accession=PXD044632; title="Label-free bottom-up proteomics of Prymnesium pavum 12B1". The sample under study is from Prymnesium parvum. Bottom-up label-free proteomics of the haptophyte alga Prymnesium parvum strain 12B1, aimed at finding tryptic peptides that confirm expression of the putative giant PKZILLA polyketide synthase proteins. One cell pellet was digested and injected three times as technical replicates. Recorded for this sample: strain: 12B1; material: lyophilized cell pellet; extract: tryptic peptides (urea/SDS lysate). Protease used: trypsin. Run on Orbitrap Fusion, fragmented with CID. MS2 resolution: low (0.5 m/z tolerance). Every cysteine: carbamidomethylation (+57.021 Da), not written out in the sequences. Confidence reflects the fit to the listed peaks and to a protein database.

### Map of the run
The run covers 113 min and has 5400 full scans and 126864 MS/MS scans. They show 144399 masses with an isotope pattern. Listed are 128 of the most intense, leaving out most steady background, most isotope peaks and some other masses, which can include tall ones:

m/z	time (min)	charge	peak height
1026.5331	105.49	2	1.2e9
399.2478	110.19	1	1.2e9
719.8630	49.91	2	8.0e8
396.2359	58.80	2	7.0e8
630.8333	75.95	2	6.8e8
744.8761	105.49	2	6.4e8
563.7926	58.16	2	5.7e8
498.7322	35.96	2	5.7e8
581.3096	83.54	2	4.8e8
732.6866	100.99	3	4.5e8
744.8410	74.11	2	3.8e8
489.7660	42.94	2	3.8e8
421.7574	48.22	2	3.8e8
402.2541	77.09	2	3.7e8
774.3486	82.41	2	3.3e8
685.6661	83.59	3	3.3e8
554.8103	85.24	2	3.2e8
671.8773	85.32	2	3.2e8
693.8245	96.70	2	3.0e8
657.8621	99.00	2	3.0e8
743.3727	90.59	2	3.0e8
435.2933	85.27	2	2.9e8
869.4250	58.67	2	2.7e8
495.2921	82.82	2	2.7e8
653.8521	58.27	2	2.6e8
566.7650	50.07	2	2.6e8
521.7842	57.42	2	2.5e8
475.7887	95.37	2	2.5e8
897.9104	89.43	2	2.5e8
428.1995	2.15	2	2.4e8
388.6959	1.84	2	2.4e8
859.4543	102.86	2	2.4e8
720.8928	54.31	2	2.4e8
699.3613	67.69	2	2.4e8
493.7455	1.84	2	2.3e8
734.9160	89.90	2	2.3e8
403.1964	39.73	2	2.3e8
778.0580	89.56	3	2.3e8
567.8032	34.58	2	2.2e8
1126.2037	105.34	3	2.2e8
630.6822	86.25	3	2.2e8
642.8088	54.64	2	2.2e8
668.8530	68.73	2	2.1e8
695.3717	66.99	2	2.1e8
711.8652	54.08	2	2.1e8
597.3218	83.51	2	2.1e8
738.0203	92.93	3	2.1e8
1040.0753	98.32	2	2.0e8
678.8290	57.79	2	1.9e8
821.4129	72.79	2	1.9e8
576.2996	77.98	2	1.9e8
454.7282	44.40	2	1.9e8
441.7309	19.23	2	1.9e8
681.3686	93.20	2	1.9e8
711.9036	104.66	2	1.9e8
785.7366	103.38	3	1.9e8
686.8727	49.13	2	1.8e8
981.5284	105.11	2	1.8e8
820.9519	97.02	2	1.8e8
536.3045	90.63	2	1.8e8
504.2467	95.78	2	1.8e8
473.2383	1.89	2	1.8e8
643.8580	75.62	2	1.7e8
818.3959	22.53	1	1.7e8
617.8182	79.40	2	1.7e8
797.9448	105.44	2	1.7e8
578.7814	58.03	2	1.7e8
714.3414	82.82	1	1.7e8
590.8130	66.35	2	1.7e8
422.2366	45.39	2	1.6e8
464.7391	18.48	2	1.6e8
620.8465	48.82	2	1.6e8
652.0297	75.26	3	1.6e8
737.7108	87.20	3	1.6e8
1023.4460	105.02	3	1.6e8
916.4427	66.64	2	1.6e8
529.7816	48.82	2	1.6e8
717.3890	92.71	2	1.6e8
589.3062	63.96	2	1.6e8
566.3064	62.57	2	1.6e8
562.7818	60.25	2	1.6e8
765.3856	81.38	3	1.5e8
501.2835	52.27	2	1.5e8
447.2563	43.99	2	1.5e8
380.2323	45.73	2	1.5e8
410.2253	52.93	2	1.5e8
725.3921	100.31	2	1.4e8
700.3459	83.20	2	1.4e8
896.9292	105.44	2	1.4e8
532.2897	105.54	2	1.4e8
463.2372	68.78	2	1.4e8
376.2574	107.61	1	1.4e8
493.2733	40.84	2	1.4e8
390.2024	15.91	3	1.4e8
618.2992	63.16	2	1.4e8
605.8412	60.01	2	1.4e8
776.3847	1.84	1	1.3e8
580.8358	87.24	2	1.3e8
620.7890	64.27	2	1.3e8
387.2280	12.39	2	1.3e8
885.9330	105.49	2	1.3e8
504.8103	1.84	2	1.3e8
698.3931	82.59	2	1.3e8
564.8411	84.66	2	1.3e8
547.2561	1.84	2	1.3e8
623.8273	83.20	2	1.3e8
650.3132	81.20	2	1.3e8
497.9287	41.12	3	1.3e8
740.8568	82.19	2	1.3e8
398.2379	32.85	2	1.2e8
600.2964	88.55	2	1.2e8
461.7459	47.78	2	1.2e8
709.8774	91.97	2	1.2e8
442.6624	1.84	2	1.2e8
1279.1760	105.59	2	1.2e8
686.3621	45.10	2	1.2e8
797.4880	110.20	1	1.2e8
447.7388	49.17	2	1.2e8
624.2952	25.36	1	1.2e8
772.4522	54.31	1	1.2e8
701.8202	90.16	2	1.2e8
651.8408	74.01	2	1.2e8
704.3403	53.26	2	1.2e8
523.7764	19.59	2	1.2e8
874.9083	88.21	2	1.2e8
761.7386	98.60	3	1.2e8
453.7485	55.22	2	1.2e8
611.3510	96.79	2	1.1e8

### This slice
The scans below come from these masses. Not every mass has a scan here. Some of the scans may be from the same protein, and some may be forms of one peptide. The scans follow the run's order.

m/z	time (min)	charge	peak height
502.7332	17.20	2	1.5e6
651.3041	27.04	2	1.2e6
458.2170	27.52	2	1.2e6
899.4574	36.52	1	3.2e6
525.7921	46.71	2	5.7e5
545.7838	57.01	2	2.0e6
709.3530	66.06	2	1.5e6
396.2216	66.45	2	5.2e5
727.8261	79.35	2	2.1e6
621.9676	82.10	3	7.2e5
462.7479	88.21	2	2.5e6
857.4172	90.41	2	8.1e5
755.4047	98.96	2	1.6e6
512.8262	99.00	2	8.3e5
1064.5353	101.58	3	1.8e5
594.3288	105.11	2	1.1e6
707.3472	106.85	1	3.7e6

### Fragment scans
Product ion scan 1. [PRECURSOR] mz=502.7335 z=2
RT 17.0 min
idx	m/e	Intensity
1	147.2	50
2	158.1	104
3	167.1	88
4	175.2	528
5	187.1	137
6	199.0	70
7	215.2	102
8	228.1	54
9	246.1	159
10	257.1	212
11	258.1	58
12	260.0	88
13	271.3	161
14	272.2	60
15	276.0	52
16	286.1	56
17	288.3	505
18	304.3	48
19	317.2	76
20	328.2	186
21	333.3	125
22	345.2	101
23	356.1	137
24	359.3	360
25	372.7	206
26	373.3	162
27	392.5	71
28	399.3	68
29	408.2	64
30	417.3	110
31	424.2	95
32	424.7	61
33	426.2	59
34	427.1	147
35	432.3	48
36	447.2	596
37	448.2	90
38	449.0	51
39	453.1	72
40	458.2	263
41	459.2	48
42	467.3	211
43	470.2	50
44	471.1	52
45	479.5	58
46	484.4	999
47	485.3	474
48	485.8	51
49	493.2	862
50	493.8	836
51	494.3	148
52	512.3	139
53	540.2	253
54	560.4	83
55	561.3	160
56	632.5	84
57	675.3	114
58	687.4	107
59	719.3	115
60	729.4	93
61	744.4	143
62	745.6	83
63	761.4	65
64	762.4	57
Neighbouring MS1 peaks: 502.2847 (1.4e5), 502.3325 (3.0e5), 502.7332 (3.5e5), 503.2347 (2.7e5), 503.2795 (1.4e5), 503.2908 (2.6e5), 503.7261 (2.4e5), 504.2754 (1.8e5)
Explained peaks:
158.1	y1-NH3
175.2	y1
228.1	y2-H2O
246.1	y2
286.1	b3
317.2	y3
345.2	a4
373.3	b4
424.7	y8++
426.2	b5-H2O
432.3	y4
493.8	precursor-H2O++
561.3	y5
632.5	y6
719.3	y7
Top hit: VGESAEDAAR (0.99)

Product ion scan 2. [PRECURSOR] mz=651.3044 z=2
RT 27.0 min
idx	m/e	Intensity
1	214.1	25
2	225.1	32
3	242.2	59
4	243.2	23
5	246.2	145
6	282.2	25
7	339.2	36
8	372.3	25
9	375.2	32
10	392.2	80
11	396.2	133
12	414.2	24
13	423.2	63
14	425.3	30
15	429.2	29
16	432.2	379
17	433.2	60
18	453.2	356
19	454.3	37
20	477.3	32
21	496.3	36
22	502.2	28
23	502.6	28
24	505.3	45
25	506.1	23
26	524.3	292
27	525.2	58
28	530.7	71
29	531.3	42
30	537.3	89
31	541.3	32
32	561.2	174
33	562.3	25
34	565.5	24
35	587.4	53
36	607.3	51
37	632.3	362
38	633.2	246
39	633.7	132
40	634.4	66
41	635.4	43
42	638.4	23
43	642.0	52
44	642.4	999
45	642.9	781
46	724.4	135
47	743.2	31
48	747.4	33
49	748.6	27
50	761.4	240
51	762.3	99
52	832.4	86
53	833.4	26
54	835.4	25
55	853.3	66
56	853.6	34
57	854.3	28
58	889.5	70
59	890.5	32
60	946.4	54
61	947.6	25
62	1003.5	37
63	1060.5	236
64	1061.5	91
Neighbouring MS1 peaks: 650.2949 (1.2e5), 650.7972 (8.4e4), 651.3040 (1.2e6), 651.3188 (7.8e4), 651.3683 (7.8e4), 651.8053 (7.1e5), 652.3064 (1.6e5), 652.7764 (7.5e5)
Explained peaks:
214.1	a2
225.1	b2-NH3
242.2	b2
246.2	y2
282.2	b3-NH3
339.2	b4-NH3
375.2	y3
396.2	b5-NH3
414.2	y4-H2O
432.2	y4
433.2	y4 M+1
453.2	b6-NH3
454.3	b6-NH3 M+1
524.3	b7-NH3
525.2	b7-NH3 M+1
530.7	y12++
541.3	b7
561.2	y5
562.3	y5 M+1
587.4	y13++
632.3	y6
642.4	precursor-H2O++
724.4	b9-NH3
761.4	y7
762.3	y7 M+1
832.4	y8
833.4	y8 M+1
853.3	b10-NH3
889.5	y9
890.5	y9 M+1
946.4	y10
947.6	y10 M+1
1003.5	y11
1060.5	y12
1061.5	y12 M+1
Top hit: QLGGGGAEAEGEAR (0.99)

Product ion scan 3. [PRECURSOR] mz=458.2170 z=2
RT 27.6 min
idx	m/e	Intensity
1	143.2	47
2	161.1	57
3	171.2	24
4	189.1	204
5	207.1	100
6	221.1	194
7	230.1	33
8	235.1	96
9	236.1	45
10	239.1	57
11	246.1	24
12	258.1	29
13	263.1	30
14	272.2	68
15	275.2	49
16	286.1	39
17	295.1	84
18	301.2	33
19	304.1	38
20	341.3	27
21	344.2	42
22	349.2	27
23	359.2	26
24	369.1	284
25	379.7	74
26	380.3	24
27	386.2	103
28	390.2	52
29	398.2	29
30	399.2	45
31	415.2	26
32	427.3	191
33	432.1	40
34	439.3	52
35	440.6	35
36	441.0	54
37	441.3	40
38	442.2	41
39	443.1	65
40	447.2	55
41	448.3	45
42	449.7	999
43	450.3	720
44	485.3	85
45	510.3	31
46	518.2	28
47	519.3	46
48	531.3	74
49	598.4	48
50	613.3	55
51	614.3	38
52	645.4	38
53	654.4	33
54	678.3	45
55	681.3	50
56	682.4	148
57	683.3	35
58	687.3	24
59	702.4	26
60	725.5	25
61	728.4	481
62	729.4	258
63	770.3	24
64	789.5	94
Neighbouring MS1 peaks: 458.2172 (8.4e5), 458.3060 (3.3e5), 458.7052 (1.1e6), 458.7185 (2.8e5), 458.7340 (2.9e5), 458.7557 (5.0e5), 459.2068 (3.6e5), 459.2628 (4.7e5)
Explained peaks:
207.1	a2
235.1	b2
380.3	b3-H2O
390.2	y3
398.2	b3
447.2	y4
518.2	y5
613.3	b6
681.3	y6
Top hit: SFYAGSQR (0.95)

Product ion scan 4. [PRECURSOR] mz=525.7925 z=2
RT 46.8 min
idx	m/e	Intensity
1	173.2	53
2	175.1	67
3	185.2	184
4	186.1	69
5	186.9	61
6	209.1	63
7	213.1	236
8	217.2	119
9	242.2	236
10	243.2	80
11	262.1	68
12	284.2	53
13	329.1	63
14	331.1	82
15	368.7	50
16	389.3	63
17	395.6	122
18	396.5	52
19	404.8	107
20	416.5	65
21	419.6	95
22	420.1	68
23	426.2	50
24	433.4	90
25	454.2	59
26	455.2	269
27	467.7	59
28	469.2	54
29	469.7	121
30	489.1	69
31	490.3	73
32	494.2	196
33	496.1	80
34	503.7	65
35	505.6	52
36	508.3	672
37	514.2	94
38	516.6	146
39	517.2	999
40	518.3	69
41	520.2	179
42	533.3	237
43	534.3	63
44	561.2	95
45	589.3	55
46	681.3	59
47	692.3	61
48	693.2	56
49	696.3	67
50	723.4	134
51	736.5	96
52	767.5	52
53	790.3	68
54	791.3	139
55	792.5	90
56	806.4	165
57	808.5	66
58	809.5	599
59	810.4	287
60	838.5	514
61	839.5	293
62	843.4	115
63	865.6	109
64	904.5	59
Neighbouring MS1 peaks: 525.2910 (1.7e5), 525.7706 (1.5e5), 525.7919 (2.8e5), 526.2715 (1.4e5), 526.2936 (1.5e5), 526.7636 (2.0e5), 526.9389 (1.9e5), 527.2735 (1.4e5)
Explained peaks:
242.2	b2
331.1	y3
389.3	b3
490.3	a4
517.2	precursor-H2O++
533.3	y5
534.3	y5 M+1
791.3	y7-H2O
792.5	y7-H2O M+1
809.5	y7
810.4	y7 M+1
904.5	b8
Top hit: LKFESDLAK (0.98)

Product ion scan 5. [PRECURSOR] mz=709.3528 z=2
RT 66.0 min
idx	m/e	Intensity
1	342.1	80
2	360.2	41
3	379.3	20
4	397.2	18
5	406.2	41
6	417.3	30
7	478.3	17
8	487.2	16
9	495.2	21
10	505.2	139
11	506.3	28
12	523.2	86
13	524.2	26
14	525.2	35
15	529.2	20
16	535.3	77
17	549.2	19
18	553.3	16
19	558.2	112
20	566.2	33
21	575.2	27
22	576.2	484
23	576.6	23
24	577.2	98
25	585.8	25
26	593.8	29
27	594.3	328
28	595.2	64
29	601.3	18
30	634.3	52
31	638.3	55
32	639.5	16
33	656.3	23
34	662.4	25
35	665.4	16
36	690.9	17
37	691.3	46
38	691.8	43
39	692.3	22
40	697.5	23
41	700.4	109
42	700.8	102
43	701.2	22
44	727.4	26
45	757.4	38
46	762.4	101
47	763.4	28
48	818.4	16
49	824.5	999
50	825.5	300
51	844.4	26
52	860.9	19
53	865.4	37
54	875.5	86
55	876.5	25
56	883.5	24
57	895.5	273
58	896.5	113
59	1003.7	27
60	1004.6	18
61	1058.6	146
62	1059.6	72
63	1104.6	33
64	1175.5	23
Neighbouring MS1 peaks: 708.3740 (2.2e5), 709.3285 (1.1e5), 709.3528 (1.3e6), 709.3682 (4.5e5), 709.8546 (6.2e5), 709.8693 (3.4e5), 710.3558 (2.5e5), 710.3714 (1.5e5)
Explained peaks:
342.1	b5-H2O
360.2	b5
417.3	y3
495.2	a6
505.2	b6-H2O
506.3	b6-H2O M+1
523.2	b6
524.2	b6 M+1
566.2	a7
576.2	b7-H2O
593.8	y11++
594.3	b7
595.2	b7 M+1
691.3	b8
700.4	precursor-H2O++
727.4	y6
824.5	y7
825.5	y7 M+1
895.5	y8
896.5	y8 M+1
1058.6	y9
1059.6	y9 M+1
Top hit: SGSGAYAPPNVLER (0.99)

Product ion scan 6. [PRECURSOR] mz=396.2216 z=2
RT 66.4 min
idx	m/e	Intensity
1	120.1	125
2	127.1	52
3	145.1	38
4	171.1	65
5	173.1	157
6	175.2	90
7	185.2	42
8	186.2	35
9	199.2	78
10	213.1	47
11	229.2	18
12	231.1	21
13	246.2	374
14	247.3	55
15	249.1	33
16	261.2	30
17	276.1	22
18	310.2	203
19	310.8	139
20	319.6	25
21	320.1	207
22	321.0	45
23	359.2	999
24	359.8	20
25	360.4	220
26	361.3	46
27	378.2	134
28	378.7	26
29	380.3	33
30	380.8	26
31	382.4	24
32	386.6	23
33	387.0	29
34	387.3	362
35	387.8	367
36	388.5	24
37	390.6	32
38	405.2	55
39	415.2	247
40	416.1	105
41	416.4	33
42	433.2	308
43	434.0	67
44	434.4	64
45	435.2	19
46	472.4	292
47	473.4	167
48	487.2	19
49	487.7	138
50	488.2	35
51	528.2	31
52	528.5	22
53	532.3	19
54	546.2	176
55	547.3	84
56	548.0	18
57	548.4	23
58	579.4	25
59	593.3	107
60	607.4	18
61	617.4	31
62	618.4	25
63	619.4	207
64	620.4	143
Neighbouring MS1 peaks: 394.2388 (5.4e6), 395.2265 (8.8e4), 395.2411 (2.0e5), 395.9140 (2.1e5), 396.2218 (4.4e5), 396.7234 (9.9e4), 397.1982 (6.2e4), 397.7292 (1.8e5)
Explained peaks:
120.1	F immonium
145.1	a2
173.1	b2
175.2	y1
229.2	y2-NH3
246.2	y2
310.2	y5++
320.1	b3
359.2	y3
387.3	precursor-H2O++
405.2	a4
415.2	b4-H2O
433.2	b4
434.0	b4 M+1
472.4	y4
546.2	b5
547.3	b5 M+1
617.4	b6
619.4	y5
Top hit: GDFLLAR (0.85)

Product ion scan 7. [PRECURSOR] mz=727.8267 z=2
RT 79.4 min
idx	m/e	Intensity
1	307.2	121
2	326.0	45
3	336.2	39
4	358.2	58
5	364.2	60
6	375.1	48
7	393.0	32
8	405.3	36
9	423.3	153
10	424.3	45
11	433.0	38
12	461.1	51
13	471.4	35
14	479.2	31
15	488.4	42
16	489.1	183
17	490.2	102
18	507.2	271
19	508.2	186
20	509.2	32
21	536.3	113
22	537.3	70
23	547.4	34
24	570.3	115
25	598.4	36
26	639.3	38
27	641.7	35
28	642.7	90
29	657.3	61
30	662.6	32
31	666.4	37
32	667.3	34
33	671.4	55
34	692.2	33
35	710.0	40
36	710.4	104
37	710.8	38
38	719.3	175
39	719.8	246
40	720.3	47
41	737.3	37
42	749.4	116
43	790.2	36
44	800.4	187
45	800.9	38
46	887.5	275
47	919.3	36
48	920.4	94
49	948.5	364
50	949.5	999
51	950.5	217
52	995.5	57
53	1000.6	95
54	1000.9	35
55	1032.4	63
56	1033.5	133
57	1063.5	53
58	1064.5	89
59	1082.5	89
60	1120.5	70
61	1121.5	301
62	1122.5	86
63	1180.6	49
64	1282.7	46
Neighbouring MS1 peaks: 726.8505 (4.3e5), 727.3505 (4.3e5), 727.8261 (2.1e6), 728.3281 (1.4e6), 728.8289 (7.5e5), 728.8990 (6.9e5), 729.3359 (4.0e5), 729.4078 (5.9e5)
Explained peaks:
307.2	a4
364.2	a5
405.3	y3-H2O
423.3	y3
424.3	y3 M+1
479.2	a6
489.1	b6-H2O
507.2	b6
536.3	y4
719.3	b8
790.2	b9
919.3	b10
948.5	y8
1032.4	b11
1063.5	y9
1120.5	y10
Top hit: GGGYGDPDAELFTR (0.99)

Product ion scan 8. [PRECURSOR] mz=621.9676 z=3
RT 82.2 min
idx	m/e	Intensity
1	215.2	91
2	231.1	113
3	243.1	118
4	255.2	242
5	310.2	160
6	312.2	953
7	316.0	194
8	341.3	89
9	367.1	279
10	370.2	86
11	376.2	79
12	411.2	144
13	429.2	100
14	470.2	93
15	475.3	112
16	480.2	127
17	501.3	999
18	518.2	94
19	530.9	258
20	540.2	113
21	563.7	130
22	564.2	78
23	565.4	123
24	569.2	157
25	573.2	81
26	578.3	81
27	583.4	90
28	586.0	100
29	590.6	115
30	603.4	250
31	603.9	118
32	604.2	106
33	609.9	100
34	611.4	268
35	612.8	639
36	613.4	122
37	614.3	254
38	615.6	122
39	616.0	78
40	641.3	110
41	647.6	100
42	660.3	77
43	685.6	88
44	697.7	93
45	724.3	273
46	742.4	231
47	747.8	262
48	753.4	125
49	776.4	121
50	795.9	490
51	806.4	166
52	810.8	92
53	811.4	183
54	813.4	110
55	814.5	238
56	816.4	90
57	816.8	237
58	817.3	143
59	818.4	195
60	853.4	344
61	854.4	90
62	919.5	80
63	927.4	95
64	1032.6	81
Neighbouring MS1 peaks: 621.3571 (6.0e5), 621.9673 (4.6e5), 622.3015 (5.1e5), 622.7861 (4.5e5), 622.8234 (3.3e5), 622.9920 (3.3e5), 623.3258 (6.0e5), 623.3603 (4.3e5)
Explained peaks:
376.2	y4
470.2	b5
565.4	b6-H2O
583.4	b6
616.0	precursor-H2O+++
641.3	y12++
753.4	b8-H2O
795.9	y15++
816.8	b16++
853.4	y16++
Top hit: ASDPVLTSSAQHFFGSGR (0.90)

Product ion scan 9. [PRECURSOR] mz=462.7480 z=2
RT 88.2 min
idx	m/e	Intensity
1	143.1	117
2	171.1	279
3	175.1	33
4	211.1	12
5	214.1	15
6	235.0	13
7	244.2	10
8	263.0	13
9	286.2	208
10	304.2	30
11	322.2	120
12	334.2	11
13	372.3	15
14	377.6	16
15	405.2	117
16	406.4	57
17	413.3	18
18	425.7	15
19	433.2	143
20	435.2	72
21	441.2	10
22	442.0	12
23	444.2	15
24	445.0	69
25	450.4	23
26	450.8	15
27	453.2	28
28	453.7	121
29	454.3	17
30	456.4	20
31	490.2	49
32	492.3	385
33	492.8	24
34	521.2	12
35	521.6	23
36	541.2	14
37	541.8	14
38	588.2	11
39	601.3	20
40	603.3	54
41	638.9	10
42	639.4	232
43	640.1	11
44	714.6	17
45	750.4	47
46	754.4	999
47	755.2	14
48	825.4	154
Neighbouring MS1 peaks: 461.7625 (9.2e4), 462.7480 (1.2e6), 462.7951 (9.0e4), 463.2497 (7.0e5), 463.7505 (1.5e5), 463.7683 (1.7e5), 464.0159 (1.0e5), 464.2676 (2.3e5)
Explained peaks:
143.1	a2
171.1	b2
175.1	y1
286.2	b3
304.2	y2-H2O
322.2	y2
405.2	a4
433.2	b4
435.2	y3
453.7	precursor-H2O++
490.2	b5
492.3	y4
603.3	b6
639.4	y5
750.4	b7
754.4	y6
755.2	y6 M+1
825.4	y7
Top hit: VADFGLFR (0.99)

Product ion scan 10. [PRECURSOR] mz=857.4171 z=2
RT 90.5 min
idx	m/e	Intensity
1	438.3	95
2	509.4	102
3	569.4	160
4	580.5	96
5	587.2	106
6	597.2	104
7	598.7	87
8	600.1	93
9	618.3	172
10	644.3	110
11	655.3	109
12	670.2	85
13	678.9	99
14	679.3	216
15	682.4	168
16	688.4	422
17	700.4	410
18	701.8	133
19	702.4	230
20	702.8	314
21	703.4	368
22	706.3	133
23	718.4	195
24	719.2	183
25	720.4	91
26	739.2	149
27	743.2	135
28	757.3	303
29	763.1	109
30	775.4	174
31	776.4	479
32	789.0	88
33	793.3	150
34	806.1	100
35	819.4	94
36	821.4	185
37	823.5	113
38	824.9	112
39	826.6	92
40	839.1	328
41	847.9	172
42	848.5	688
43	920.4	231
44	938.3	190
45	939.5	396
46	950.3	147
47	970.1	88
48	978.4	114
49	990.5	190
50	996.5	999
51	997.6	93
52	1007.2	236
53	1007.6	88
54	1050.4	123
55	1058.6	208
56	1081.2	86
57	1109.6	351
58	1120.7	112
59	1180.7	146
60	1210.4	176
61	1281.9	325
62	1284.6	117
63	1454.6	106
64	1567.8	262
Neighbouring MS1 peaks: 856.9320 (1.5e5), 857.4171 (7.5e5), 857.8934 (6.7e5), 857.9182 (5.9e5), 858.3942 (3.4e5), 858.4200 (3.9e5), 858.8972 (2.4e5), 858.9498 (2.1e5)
Explained peaks:
587.2	b6-H2O
618.3	y5
700.4	b7-H2O
702.4	y6-NH3
718.4	b7
757.3	b8-H2O
775.4	b8
776.4	y7
848.5	precursor-H2O++
920.4	b9-H2O
938.3	b9
939.5	y8
996.5	y9
997.6	y9 M+1
1109.6	y10
1180.7	y11
1210.4	b12
1281.9	y12
1454.6	b14
1567.8	b15
Top hit: STLMTALGYGTNEDIK (0.99)

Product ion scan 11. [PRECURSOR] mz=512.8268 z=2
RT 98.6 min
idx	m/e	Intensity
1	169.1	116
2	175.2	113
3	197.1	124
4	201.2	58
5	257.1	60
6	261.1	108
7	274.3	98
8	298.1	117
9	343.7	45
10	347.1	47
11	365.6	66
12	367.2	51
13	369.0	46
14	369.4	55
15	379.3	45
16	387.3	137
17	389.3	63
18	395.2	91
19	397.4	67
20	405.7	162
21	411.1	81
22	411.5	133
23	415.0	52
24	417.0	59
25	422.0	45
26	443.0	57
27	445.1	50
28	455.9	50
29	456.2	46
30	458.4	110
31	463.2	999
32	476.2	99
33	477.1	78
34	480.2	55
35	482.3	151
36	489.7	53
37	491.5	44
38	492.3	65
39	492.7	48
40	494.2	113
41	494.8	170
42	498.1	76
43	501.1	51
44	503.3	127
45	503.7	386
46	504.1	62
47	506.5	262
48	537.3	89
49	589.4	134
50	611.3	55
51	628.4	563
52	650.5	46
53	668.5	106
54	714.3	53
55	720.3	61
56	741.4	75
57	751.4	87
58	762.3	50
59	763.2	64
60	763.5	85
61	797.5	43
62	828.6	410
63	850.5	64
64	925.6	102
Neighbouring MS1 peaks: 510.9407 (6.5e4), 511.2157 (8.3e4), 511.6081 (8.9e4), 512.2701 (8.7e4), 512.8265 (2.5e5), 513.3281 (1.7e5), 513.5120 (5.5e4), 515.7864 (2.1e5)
Explained peaks:
169.1	a2
175.2	y1
197.1	b2
257.1	y2-NH3
274.3	y2
379.3	b4-H2O
387.3	y3
397.4	b4
458.4	y4
463.2	y9++
492.3	b5-H2O
503.7	precursor-H2O++
611.3	y6-NH3
628.4	y6
751.4	b8
828.6	y8
850.5	b9
925.6	y9
Top hit: VPSLLGALVR (0.99)

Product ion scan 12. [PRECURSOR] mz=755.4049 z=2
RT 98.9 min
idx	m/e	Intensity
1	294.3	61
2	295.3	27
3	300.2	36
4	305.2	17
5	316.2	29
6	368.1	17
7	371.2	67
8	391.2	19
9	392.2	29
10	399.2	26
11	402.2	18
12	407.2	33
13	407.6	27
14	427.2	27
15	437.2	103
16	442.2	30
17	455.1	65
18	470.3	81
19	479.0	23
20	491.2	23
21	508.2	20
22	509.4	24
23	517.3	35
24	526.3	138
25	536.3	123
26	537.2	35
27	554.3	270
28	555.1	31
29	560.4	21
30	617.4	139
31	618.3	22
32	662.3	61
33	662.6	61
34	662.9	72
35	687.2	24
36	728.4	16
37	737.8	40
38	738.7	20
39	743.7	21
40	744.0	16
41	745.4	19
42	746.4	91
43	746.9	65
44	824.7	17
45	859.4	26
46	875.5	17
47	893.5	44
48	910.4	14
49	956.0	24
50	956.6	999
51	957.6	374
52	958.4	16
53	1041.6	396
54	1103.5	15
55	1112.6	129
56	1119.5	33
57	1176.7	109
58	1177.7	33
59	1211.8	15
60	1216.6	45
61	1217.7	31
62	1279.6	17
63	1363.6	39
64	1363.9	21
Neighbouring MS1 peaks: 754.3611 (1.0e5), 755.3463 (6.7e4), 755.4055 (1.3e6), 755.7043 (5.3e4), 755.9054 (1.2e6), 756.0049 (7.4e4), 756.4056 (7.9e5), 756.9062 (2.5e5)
Explained peaks:
294.3	y2
316.2	b3-H2O
391.2	b4
407.2	y3
479.0	y8++
526.3	a5
536.3	b5-H2O
554.3	b5
560.4	y9++
617.4	y5
618.3	y5 M+1
662.6	y11++
746.4	precursor-H2O++
859.4	y7
875.5	b8-H2O
893.5	b8
956.6	y8
957.6	y8 M+1
1176.7	y10
1177.7	y10 M+1
1216.6	b11
1217.7	b11 M+1
1363.6	b12
Top hit: VSFGYPNQPILFK (0.99)

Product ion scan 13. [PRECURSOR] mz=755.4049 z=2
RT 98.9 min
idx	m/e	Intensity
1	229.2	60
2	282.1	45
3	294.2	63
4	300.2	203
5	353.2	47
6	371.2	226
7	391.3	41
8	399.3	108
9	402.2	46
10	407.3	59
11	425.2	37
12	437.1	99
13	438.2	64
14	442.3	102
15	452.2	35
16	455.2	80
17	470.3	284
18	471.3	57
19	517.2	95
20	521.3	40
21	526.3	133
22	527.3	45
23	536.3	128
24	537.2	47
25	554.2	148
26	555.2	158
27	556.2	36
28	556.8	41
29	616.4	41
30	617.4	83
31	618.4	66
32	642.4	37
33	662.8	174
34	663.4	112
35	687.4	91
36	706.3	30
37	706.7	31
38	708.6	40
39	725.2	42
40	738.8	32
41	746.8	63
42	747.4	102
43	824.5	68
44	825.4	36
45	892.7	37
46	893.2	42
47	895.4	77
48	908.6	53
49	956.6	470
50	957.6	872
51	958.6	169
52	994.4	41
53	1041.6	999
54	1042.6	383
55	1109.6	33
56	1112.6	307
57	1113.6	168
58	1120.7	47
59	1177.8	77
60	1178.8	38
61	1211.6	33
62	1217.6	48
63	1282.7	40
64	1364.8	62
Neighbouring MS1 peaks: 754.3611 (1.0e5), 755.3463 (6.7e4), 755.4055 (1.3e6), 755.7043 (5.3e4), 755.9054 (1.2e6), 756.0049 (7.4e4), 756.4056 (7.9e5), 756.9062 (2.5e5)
The same precursor as scan 12 and at about the same time. Shared peaks include scan 12's b4, b5, y2, y3, y5, y8 and y11++.
Explained peaks:
294.2	y2
391.3	b4
407.3	y3
526.3	a5
536.3	b5-H2O
537.2	b5-H2O M+1
554.2	b5
617.4	y5
662.8	y11++
747.4	b7-H2O
956.6	y8
Top hit: VSFGYPNQPILFK (0.99)

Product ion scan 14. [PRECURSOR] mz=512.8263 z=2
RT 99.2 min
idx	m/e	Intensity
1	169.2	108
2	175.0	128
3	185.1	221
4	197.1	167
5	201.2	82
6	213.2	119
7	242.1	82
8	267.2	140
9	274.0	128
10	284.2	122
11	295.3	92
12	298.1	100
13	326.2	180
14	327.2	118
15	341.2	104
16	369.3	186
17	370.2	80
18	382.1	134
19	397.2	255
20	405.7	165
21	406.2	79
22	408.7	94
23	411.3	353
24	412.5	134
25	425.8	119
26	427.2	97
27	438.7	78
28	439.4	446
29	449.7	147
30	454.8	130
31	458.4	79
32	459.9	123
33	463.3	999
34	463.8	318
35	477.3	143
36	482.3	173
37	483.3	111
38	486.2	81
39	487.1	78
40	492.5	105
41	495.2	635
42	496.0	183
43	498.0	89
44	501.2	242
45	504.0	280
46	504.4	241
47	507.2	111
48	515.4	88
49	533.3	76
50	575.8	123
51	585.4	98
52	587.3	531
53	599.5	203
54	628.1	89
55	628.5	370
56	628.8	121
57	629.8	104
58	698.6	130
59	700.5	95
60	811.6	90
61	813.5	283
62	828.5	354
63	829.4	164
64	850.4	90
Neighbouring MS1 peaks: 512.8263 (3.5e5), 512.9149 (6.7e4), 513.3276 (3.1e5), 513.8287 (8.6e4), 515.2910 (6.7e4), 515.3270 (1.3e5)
The same precursor as scan 11. Recurring here: scan 11's b2, b4, y1, y2, y4, y6, y8 and y9++.
Explained peaks:
169.2	a2
175.0	y1
197.1	b2
274.0	y2
284.2	b3
369.3	a4 or y3-H2O
397.2	b4
458.4	y4
463.3	y9++
504.0	precursor-H2O++
515.4	y5
628.5	y6
828.5	y8
829.4	y8 M+1
Top hit: VPSLLGALVR (0.99)

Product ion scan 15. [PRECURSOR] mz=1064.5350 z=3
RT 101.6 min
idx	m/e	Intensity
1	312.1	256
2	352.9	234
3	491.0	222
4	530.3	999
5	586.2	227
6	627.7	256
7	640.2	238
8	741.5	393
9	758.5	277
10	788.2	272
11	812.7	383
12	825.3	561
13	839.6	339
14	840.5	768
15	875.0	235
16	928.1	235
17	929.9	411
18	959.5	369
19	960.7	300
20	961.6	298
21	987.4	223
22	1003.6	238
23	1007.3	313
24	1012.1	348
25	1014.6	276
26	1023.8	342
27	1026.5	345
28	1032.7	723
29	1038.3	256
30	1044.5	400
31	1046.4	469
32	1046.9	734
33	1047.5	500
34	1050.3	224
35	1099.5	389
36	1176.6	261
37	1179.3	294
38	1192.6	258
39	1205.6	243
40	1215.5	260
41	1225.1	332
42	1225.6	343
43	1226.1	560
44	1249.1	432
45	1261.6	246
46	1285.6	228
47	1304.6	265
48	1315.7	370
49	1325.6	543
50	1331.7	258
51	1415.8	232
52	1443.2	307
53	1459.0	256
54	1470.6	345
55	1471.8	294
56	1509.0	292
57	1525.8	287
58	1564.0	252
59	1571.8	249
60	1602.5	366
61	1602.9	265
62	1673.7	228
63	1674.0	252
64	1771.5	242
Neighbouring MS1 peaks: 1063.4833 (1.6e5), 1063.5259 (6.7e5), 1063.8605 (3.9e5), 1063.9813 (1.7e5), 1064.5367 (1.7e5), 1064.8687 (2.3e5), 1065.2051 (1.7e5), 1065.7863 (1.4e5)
Explained peaks:
530.3	y6
840.5	y8
875.0	b16++
928.1	y19-H2O++
1026.5	y10
1099.5	y22++
1176.6	b23++
1205.6	b11-NH3
1249.1	b24-H2O++
1304.6	y26-NH3++ or y26-H2O++
1315.7	y13
1331.7	b25++
1415.8	b13-NH3
1459.0	y29++
1571.8	y16
1602.9	b15-H2O
Top hit: QFM[+15.9949]SGPAFLVKPITSQGATSTSVYFPGAGTK (0.90)

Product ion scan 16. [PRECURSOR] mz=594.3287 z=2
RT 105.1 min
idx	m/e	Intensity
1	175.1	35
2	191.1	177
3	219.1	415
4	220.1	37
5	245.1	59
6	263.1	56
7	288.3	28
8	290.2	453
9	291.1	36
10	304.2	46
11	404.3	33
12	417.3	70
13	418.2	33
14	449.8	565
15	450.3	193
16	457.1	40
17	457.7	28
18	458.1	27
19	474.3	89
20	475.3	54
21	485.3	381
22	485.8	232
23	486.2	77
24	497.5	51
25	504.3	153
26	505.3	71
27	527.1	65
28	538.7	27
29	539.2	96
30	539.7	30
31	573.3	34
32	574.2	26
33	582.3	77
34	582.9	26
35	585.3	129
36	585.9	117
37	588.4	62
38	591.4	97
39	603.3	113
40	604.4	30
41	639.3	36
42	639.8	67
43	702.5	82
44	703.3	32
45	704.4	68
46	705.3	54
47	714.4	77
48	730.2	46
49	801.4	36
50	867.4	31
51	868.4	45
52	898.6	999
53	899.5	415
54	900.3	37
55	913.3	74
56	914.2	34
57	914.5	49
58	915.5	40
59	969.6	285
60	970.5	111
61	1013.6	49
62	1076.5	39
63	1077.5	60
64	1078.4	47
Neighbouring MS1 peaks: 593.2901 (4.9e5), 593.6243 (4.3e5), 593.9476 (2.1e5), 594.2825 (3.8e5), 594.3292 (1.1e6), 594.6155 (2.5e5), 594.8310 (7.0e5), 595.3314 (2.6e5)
Explained peaks:
175.1	y1
191.1	a2
219.1	b2
288.3	y2
290.2	b3
449.8	y7++
474.3	y3
485.3	y8++
486.2	b5
603.3	y4
604.4	y4 M+1
702.5	y5
714.4	b7
801.4	y6
898.6	y7
899.5	y7 M+1
969.6	y8
970.5	y8 M+1
1013.6	b9
Top hit: FAAPVVEWLR (0.99)

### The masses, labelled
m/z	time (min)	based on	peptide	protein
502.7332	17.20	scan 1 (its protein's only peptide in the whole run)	VGESAEDAAR	Nudix hydrolase domain-containing protein (A0AB34IY48) (rests on one peptide)
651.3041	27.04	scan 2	QLGGGGAEAEGEAR	ATP-dependent transporter ycf16 (A0AB34IGX6)
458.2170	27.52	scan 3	SFYAGSQR	Glucosidase II subunit alpha (A0AB34ISS0)
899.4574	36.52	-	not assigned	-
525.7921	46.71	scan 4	LKFESDLAK	ATP-dependent transporter ycf16 (A0AB34IGX6)
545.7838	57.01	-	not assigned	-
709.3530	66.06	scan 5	SGSGAYAPPNVLER	Glucosidase II subunit alpha (A0AB34ISS0)
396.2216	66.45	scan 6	GDFLLAR	Uncharacterized protein (A0AB34IX83)
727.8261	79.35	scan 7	GGGYGDPDAELFTR	Glucosidase II subunit alpha (A0AB34ISS0)
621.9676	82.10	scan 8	ASDPVLTSSAQHFFGSGR	Uncharacterized protein (A0AB34IX83)
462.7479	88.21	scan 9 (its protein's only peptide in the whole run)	VADFGLFR	Protein kinase domain-containing protein (A0AB34ICG2) (rests on one peptide)
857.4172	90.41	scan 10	STLMTALGYGTNEDIK	ATP-dependent transporter ycf16 (A0AB34IGX6)
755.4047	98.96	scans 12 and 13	VSFGYPNQPILFK	ATP-dependent transporter ycf16 (A0AB34IGX6)
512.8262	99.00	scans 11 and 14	VPSLLGALVR	ATP-dependent transporter ycf16 (A0AB34IGX6)
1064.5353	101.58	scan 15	QFM[+15.9949]SGPAFLVKPITSQGATSTSVYFPGAGTK	Glucosidase II subunit alpha (A0AB34ISS0)
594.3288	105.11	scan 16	FAAPVVEWLR	ATP-dependent transporter ycf16 (A0AB34IGX6)
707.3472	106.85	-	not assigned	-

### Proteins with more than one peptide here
- Scans 2, 4, 10, 11, 12, 13, 14 and 16: 6 peptides of ATP-dependent transporter ycf16 (AB1Y20_014080, A0AB34IGX6). These scans cover residues 46-61, 396-408, 708-716, 756-765, 773-786 and 864-873 of its 883 residues.
- Scans 3, 5, 7 and 15: 4 peptides of Glucosidase II subunit alpha (AB1Y20_010954, A0AB34ISS0). These scans cover residues 619-626, 671-684, 767-797 and 899-912 of its 967 residues.
- Scans 6 and 8: 2 peptides of Uncharacterized protein (AB1Y20_007514, A0AB34IX83). These scans cover residues 114-131 and 213-219 of its 422 residues.